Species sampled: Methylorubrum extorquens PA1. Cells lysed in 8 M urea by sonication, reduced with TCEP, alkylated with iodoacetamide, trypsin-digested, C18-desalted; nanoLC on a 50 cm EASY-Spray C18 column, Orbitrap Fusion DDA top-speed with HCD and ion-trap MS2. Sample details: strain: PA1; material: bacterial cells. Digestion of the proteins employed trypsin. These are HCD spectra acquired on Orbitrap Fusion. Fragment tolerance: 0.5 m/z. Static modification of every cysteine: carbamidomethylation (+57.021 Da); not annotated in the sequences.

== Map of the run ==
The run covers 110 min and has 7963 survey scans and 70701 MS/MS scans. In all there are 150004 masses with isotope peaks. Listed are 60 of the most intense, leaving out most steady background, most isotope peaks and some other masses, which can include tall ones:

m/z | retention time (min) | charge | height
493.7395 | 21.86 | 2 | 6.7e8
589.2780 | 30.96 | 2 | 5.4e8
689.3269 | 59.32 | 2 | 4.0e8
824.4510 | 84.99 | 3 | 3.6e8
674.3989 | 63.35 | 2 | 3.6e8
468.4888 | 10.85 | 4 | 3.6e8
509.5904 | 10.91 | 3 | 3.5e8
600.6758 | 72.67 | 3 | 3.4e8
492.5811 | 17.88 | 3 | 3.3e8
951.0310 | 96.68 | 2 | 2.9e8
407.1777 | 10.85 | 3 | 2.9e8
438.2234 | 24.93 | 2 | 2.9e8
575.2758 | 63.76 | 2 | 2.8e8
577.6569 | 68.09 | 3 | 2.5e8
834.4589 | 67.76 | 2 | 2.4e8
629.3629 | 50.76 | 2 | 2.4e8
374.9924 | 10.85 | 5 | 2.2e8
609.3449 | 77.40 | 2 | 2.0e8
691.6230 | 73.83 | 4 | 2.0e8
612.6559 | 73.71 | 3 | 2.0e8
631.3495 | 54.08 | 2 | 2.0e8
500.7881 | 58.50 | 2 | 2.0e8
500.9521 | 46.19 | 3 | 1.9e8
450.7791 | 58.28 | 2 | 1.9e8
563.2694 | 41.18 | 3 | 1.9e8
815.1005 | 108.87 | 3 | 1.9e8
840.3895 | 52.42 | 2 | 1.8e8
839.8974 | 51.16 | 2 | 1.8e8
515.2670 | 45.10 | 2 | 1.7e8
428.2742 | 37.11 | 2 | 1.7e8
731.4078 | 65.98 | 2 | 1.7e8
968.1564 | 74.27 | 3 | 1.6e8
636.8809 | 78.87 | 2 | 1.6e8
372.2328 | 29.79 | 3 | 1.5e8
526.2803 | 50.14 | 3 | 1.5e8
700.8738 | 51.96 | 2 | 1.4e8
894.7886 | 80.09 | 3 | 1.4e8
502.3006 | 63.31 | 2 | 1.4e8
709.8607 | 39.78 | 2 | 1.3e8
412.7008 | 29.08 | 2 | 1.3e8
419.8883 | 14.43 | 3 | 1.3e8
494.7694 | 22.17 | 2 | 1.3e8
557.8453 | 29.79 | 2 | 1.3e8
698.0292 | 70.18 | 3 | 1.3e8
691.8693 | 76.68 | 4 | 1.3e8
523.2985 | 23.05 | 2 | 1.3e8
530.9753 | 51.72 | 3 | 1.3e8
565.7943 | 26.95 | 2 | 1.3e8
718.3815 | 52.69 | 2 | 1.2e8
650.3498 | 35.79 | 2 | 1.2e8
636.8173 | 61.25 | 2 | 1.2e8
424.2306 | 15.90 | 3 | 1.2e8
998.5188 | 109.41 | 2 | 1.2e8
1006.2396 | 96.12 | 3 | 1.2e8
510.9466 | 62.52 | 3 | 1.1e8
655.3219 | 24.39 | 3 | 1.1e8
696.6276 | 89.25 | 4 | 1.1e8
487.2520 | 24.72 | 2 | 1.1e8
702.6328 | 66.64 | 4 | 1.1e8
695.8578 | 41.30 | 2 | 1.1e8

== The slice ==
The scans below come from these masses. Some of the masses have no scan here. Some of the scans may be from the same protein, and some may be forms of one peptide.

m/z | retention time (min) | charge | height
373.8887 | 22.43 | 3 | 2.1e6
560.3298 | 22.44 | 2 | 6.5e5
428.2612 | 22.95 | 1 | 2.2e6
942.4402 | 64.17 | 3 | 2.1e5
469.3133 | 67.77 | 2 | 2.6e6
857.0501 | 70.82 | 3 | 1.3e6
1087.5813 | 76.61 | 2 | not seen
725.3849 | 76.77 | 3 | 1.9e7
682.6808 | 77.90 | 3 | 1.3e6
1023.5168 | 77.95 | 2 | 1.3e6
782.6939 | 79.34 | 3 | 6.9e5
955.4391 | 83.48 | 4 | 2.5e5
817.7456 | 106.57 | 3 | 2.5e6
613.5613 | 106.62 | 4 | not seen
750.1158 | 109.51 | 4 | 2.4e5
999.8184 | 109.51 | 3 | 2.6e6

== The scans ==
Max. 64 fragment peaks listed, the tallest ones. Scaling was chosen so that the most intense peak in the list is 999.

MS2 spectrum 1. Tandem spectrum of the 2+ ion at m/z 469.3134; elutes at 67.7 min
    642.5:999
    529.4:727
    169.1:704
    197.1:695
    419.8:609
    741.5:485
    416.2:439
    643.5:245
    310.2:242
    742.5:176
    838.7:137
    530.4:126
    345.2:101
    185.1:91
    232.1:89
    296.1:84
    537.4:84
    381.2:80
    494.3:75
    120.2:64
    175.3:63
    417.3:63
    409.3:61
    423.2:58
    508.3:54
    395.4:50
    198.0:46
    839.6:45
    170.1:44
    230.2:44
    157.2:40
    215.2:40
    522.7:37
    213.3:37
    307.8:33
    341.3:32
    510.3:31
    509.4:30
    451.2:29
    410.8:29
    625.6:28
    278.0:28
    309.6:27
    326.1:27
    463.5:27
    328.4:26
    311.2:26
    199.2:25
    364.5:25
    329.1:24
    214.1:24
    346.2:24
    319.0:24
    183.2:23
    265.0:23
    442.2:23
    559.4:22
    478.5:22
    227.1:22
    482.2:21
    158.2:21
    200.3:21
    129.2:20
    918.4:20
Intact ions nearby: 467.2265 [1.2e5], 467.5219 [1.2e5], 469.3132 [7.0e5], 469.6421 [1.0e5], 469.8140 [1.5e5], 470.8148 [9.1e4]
Rank 1: VPVLLALGR
Match probability: 99%
Other possibilities: none close
Source protein: Threonine--tRNA ligase (thrS, A0A2N9AS65, Methylorubrum extorquens)
Peaks accounted for:
157.2,y1-18
169.1,a2
175.3,y1
197.1,b2
215.2,y2-17
232.1,y2
296.1,b3
345.2,y3
381.2,a4
409.3,b4
416.2,y4
417.3,y4 isotope
419.8,y8^2+
529.4,y5
530.4,y5 isotope
642.5,y6
643.5,y6 isotope
741.5,y7
742.5,y7 isotope
838.7,y8
839.6,y8 isotope

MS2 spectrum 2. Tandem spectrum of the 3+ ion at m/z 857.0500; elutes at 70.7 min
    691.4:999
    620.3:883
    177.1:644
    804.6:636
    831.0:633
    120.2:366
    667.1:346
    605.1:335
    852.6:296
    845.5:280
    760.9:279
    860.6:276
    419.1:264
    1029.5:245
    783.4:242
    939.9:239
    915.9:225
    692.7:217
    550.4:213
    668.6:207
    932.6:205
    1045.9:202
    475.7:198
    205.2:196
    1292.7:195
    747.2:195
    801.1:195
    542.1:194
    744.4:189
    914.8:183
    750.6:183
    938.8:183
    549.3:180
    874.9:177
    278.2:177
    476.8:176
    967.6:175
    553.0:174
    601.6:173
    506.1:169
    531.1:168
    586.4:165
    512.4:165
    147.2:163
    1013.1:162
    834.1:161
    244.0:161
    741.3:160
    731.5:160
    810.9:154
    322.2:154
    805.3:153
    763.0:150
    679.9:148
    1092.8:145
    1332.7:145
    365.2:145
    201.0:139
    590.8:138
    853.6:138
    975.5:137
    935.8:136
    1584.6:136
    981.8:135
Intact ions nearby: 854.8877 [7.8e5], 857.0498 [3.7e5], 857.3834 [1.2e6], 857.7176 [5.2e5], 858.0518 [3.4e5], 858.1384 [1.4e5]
Rank 1: GFTQDDAHIFCTEDQLAAECLK
Match probability: 90%
Other possibilities: none close
Source protein: Threonine--tRNA ligase (thrS, A0A2N9AS65, Methylorubrum extorquens)
Peaks accounted for:
120.2,F immonium
147.2,y1
177.1,a2
205.2,b2
278.2,a3
549.3,b5 or y4
620.3,y5
691.4,y6
804.6,y7
932.6,y8
939.9,b16^2+
975.5,b17^2+
1292.7,b11

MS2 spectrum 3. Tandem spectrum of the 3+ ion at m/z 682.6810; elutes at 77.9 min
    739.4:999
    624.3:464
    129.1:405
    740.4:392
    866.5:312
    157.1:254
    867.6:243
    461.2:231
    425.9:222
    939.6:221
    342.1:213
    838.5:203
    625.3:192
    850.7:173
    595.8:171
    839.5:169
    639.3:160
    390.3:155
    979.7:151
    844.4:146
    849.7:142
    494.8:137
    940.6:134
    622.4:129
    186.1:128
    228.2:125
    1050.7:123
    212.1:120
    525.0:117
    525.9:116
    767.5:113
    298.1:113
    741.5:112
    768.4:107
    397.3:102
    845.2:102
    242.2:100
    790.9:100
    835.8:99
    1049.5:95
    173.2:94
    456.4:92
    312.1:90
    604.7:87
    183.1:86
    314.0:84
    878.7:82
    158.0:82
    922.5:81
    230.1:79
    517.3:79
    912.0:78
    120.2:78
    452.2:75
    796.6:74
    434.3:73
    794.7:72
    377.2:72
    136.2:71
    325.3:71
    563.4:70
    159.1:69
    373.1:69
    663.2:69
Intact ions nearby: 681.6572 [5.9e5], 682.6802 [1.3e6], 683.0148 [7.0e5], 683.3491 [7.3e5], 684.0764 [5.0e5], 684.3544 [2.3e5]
Rank 1: GVANPAEQVLQTVDYANTR
Match probability: 99%
Other possibilities: none close
Source protein: Putative PQQ-linked dehydrogenase (TK0001_4166, A0A2N9ATZ4, Methylorubrum extorquens)
Peaks accounted for:
129.1,a2
136.2,Y immonium
157.1,b2 or y1-18
228.2,b3
325.3,b4-17
342.1,b4
390.3,y3
461.2,y4
624.3,y5
625.3,y5 isotope
639.3,b7
739.4,y6
740.4,y6 isotope
767.5,b8
838.5,y7
866.5,b9
922.5,y8-17
939.6,y8
940.6,y8 isotope
979.7,b10

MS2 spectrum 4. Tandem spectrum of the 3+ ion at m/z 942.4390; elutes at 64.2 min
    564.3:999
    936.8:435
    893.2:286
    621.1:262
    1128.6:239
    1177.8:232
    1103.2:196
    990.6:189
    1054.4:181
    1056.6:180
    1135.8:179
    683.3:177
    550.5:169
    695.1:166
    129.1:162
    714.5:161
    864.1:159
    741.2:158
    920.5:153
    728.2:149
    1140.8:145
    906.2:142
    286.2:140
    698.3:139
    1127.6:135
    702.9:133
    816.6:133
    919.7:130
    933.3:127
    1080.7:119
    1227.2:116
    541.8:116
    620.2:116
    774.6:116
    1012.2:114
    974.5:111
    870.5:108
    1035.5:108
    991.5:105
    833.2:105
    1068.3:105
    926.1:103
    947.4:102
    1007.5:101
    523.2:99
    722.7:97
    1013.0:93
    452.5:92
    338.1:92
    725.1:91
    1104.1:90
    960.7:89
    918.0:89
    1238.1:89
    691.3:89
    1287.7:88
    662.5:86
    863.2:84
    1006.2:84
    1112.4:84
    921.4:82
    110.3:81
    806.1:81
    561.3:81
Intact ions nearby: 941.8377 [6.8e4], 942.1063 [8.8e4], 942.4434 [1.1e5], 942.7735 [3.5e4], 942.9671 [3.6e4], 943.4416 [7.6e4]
Rank 1: VRGFTQDDAHIFCTEDQLAAECLK at M+1
Match probability: 60%
Other possibilities: VRGFTQ[Deamidated]DDAHIFCTEDQLAAECLK, 15%
Source protein: Threonine--tRNA ligase (thrS, A0A2N9AS65, Methylorubrum extorquens), if the peptide is right
Peaks accounted for under the best match:
129.1,y1-18 or b2^2+
550.5,b14^3+
561.3,b5
564.3,b10^2+
620.2,y5
621.1,b11^2+
691.3,y6
774.6,b13^2+
918.0,y15^2+
990.6,b9
991.5,b9 isotope
1068.3,y18^2+
1103.2,b19^2+
1127.6,b10

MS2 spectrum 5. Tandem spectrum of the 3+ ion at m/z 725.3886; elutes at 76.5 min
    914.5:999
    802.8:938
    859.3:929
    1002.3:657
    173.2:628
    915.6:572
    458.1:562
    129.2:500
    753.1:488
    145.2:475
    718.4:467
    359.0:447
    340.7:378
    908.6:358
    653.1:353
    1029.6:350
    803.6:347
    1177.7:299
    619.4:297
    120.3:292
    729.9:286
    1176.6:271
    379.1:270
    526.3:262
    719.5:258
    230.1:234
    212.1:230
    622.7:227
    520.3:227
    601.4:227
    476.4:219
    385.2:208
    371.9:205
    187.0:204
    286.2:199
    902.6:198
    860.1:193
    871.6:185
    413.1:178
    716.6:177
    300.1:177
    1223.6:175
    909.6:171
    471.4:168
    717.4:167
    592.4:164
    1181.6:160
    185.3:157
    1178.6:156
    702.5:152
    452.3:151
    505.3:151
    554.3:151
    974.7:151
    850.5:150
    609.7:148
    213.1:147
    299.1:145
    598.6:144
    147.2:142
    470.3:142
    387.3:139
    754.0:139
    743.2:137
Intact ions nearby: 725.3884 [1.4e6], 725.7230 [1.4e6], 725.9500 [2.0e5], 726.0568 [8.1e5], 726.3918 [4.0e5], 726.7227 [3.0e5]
Rank 1: ATGEVLVAEKFDPVVNWATK
Match probability: 99%
Other possibilities: none close
Source protein: Putative PQQ-linked dehydrogenase (TK0001_4166, A0A2N9ATZ4, Methylorubrum extorquens)
Peaks accounted for:
145.2,a2
147.2,y1
173.2,b2
212.1,b3-18
230.1,b3
359.0,b4
458.1,y8^2+ or b5
505.3,y4
619.4,y5
653.1,y11^2+
718.4,y6
719.5,y6 isotope
753.1,y13^2+
802.8,y14^2+
859.3,y15^2+
908.6,y16^2+
914.5,y8
915.6,y8 isotope
1029.6,y9
1176.6,y10

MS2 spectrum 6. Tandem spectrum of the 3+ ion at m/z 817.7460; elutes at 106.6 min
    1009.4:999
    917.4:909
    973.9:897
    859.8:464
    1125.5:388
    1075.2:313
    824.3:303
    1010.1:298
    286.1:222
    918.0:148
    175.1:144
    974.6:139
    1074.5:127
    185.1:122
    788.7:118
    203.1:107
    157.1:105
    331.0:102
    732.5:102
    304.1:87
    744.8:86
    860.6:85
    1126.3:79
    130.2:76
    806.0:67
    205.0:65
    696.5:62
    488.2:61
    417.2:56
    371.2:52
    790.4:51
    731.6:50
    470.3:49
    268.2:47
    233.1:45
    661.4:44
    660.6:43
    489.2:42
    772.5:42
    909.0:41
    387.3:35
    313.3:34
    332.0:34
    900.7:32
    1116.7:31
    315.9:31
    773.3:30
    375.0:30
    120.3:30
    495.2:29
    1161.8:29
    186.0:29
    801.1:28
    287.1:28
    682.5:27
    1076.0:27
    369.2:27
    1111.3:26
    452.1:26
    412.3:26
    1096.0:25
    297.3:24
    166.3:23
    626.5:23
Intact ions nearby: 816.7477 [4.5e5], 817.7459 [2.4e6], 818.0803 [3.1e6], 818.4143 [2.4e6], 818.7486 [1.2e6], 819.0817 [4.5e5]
Rank 1: TTTMALDAALAAFIEEATSPDRR
Match probability: 99%
Other possibilities: none close
Source protein: Threonine--tRNA ligase (thrS, A0A2N9AS65, Methylorubrum extorquens)
Peaks accounted for:
157.1,y1-18
166.3,y2^2+
175.1,y1
185.1,b2-18
203.1,b2
286.1,b3-18
304.1,b3
331.0,y2
417.2,b4-18
788.7,y14^2+
824.3,y15^2+
859.8,y16^2+
917.4,y17^2+
973.9,y18^2+
1009.4,y19^2+
1074.5,y20^2+
1125.5,y21^2+

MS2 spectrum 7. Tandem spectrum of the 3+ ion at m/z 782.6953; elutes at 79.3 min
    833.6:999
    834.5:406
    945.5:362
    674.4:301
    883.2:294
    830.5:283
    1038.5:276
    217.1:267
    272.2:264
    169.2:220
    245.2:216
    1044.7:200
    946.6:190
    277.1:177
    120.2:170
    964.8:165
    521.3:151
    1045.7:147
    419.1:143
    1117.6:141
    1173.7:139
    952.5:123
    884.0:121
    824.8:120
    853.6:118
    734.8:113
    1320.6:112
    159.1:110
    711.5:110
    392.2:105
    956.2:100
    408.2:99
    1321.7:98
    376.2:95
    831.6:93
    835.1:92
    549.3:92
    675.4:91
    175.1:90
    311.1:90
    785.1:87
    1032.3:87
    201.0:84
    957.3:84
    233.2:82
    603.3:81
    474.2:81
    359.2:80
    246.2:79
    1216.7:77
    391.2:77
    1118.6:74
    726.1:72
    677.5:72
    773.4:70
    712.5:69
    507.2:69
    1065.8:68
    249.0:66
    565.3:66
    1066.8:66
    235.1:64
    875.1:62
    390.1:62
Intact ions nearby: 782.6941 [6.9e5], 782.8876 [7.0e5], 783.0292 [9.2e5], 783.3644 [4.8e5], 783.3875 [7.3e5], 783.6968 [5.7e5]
Rank 1: TGLFYVPTNHVCMDYEPFR
Match probability: 99%
Other possibilities: none close
Source protein: Putative PQQ-linked dehydrogenase (TK0001_4166, A0A2N9ATZ4, Methylorubrum extorquens)
Peaks accounted for:
120.2,F immonium
159.1,b2
175.1,y1
272.2,b3
391.2,a4
419.1,y3 or b4
677.5,y10^2+
711.5,y5
734.8,y11^2+
785.1,y12^2+
833.6,y13^2+
883.2,y14^2+
964.8,y15^2+ or b16^2+
1117.6,y8
1118.6,y8 isotope
1216.7,y9

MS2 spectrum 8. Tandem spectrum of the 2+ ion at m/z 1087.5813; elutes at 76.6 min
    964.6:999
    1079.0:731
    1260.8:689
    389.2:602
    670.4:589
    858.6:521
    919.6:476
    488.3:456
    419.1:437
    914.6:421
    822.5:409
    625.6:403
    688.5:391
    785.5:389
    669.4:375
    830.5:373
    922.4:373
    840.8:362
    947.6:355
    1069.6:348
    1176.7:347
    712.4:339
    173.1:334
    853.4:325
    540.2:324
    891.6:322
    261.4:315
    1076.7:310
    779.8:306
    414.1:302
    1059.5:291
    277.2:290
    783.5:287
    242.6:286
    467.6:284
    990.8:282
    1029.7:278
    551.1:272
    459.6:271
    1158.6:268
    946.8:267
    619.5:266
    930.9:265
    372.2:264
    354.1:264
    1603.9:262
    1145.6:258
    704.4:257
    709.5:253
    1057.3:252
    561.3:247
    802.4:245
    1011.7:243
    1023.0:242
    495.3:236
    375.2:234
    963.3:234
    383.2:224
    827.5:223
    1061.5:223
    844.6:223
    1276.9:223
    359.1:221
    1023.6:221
The same neutral mass as scan 5, at another charge and at about the same time. Recurring here: scan 5's b2, b4, y5, y8, y9, y10 and y14^2+.
Rank 1: ATGEVLVAEKFDPVVNWATK
Match probability: 90%
Other possibilities: none close
Source protein: Putative PQQ-linked dehydrogenase (TK0001_4166, A0A2N9ATZ4, Methylorubrum extorquens)
Peaks accounted for:
173.1,b2
359.1,b4
619.5,y5
670.4,b7
802.4,y14^2+
914.6,y8
1011.7,y9-18
1029.7,y9
1079.0,prec-18^2+
1145.6,b11
1158.6,y10-18
1176.7,y10
1260.8,b12
1603.9,y14

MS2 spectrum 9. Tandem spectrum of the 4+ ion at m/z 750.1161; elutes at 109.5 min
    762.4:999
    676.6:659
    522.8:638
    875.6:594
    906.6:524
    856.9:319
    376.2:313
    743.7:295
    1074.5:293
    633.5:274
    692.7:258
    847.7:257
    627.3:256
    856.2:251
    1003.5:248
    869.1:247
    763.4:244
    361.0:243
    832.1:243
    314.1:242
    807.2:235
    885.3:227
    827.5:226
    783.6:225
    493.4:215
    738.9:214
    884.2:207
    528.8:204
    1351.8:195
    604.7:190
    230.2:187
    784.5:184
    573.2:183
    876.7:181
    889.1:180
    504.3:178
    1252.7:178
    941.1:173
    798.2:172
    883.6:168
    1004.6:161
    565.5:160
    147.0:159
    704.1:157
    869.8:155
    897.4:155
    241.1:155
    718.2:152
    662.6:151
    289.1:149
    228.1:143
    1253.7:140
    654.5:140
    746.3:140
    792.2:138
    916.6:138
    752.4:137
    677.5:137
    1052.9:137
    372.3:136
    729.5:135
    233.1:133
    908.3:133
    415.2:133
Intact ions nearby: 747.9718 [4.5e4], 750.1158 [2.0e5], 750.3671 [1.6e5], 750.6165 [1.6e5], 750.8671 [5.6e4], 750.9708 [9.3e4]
Rank 1: VGSDALWDHAEAVMTQVLAQIEEQSGGR
Match probability: 99%
Other possibilities: none close
Source protein: Threonine--tRNA ligase (thrS, A0A2N9AS65, Methylorubrum extorquens)
Peaks accounted for:
289.1,y3
376.2,y4
504.3,y5
633.5,y6
676.6,b13^2+
729.5,b7
762.4,y7
763.4,y7 isotope
783.6,b15-18^2+
875.6,y8
876.7,y8 isotope
1003.5,y9
1004.6,y9 isotope
1074.5,y10
1252.7,b12
1253.7,b12 isotope
1351.8,b13

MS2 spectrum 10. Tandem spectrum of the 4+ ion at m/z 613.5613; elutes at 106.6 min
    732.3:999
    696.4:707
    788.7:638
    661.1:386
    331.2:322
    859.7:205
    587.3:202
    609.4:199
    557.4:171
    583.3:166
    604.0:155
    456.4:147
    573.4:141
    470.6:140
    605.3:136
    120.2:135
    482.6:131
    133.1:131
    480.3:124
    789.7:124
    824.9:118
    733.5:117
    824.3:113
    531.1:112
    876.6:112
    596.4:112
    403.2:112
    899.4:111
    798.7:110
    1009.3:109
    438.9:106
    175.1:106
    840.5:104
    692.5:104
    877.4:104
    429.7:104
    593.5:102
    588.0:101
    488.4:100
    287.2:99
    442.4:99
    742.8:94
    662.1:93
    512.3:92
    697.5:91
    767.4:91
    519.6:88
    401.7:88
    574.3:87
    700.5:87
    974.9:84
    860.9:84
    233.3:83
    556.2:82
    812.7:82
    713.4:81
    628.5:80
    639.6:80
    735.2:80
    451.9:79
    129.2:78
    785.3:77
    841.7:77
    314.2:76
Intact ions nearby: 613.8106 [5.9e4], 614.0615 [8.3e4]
Same neutral mass as scan 6, at another charge and at about the same time. Recurring here: that scan's y1, y2, y14^2+, y15^2+, y16^2+ and y19^2+.
Rank 1: TTTMALDAALAAFIEEATSPDRR
Match probability: 99%
Other possibilities: none close
Source protein: Threonine--tRNA ligase (thrS, A0A2N9AS65, Methylorubrum extorquens)
Peaks accounted for:
120.2,F immonium
175.1,y1
314.2,y2-17
331.2,y2
488.4,y13^3+ or b5-18
531.1,b11^2+ or y9^2+
557.4,b12-18^2+
609.4,prec-18^4+
661.1,y11^2+
696.4,y12^2+ or b14^2+
713.4,y6-18
732.3,y13^2+
785.3,y7-17
788.7,y14^2+
824.3,y15^2+
859.7,y16^2+
860.9,b17^2+
1009.3,y19^2+

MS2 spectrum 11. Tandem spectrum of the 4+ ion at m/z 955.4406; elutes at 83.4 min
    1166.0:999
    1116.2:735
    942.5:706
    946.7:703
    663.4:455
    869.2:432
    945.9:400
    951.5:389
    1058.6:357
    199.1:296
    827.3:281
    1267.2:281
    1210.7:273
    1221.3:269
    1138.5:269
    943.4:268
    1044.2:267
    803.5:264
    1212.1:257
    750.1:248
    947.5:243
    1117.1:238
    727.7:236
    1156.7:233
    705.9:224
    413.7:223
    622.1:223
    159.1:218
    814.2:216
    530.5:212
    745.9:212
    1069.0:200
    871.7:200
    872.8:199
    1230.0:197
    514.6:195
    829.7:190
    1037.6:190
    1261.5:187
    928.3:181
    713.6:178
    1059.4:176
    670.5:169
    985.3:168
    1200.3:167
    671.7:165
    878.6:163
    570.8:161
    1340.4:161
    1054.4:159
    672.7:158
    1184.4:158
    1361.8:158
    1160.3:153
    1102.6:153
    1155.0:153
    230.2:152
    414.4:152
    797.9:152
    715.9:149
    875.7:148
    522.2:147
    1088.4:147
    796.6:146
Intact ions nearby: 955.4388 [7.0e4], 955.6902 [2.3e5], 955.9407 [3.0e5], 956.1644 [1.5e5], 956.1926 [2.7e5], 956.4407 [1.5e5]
Rank 1: DAIGRDWQCGTTQVDFNLPERFDASYIDADSQK
Match probability: 90%
Other possibilities: none close
Source protein: Threonine--tRNA ligase (thrS, A0A2N9AS65, Methylorubrum extorquens)
Peaks accounted for:
159.1,W immonium
663.4,y6
871.7,y15^2+
928.3,y16^2+
942.5,b8
943.4,b8 isotope
985.3,y17^2+
1058.6,y18^2+
1088.4,b19^2+
1102.6,b9
1116.2,y19^2+
1166.0,y20^2+
1361.8,b23^2+ or b12

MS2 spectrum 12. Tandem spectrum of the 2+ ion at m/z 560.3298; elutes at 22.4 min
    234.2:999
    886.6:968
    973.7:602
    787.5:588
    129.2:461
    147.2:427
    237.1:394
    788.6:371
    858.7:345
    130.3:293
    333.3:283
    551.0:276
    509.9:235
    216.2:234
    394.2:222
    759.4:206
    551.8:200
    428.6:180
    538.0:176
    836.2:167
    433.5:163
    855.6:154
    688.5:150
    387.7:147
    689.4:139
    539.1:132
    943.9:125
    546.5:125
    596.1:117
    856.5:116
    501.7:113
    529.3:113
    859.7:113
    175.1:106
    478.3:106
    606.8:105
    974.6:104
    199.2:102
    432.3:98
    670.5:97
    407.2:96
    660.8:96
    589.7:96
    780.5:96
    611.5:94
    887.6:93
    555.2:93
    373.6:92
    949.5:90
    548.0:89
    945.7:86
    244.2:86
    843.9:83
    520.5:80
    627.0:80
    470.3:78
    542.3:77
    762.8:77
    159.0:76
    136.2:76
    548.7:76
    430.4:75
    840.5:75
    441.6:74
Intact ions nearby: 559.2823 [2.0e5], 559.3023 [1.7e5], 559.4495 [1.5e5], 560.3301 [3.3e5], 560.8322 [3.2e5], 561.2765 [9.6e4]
Rank 1: TYGRPLVVSK
Match probability: 99%
Other possibilities: none close
Source protein: Putative PQQ-linked dehydrogenase (TK0001_4166, A0A2N9ATZ4, Methylorubrum extorquens)
Peaks accounted for:
129.2,y1-18
136.2,Y immonium
147.2,y1
234.2,y2
237.1,a2
333.3,y3
432.3,y4
478.3,b4
509.9,y9^2+
670.5,b6-18
688.5,b6
787.5,b7
788.6,b7 isotope
855.6,y8
886.6,b8
887.6,b8 isotope
973.7,b9
974.6,b9 isotope

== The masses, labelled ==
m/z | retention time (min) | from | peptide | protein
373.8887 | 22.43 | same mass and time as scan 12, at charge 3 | TYGRPLVVSK | Putative PQQ-linked dehydrogenase (A0A2N9ATZ4)
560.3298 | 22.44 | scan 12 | TYGRPLVVSK | Putative PQQ-linked dehydrogenase (A0A2N9ATZ4)
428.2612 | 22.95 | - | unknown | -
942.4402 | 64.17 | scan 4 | VRGFTQDDAHIFCTEDQLAAECLK at M+1 (uncertain) | thrS, if the peptide is right
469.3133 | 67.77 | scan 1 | VPVLLALGR | thrS
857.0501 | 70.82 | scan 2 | GFTQDDAHIFCTEDQLAAECLK | thrS
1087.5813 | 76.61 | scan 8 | ATGEVLVAEKFDPVVNWATK | Putative PQQ-linked dehydrogenase (A0A2N9ATZ4)
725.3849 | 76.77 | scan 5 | ATGEVLVAEKFDPVVNWATK | Putative PQQ-linked dehydrogenase (A0A2N9ATZ4)
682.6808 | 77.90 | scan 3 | GVANPAEQVLQTVDYANTR | Putative PQQ-linked dehydrogenase (A0A2N9ATZ4)
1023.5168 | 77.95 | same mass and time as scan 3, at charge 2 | GVANPAEQVLQTVDYANTR | Putative PQQ-linked dehydrogenase (A0A2N9ATZ4)
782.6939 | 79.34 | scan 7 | TGLFYVPTNHVCMDYEPFR | Putative PQQ-linked dehydrogenase (A0A2N9ATZ4)
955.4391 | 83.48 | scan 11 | DAIGRDWQCGTTQVDFNLPERFDASYIDADSQK | thrS
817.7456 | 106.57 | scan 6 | TTTMALDAALAAFIEEATSPDRR | thrS
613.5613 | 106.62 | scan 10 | TTTMALDAALAAFIEEATSPDRR | thrS
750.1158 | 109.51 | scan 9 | VGSDALWDHAEAVMTQVLAQIEEQSGGR | thrS
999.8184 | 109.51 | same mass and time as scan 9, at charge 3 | VGSDALWDHAEAVMTQVLAQIEEQSGGR | thrS

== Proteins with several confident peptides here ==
- Scans 1, 2, 6, 9, 10 and 11: 5 peptides of Threonine--tRNA ligase (thrS, A0A2N9AS65, Methylorubrum extorquens). These scans cover residues 383-404, 433-460, 483-515, 601-609 and 627-649 of its 675 residues. Scan 4 may belong here too.
- Scans 3, 5, 7, 8 and 12: 4 peptides of Putative PQQ-linked dehydrogenase (TK0001_4166, A0A2N9ATZ4, Methylorubrum extorquens). These scans cover residues 33-51, 360-379, 388-397 and 431-449 of its 606 residues.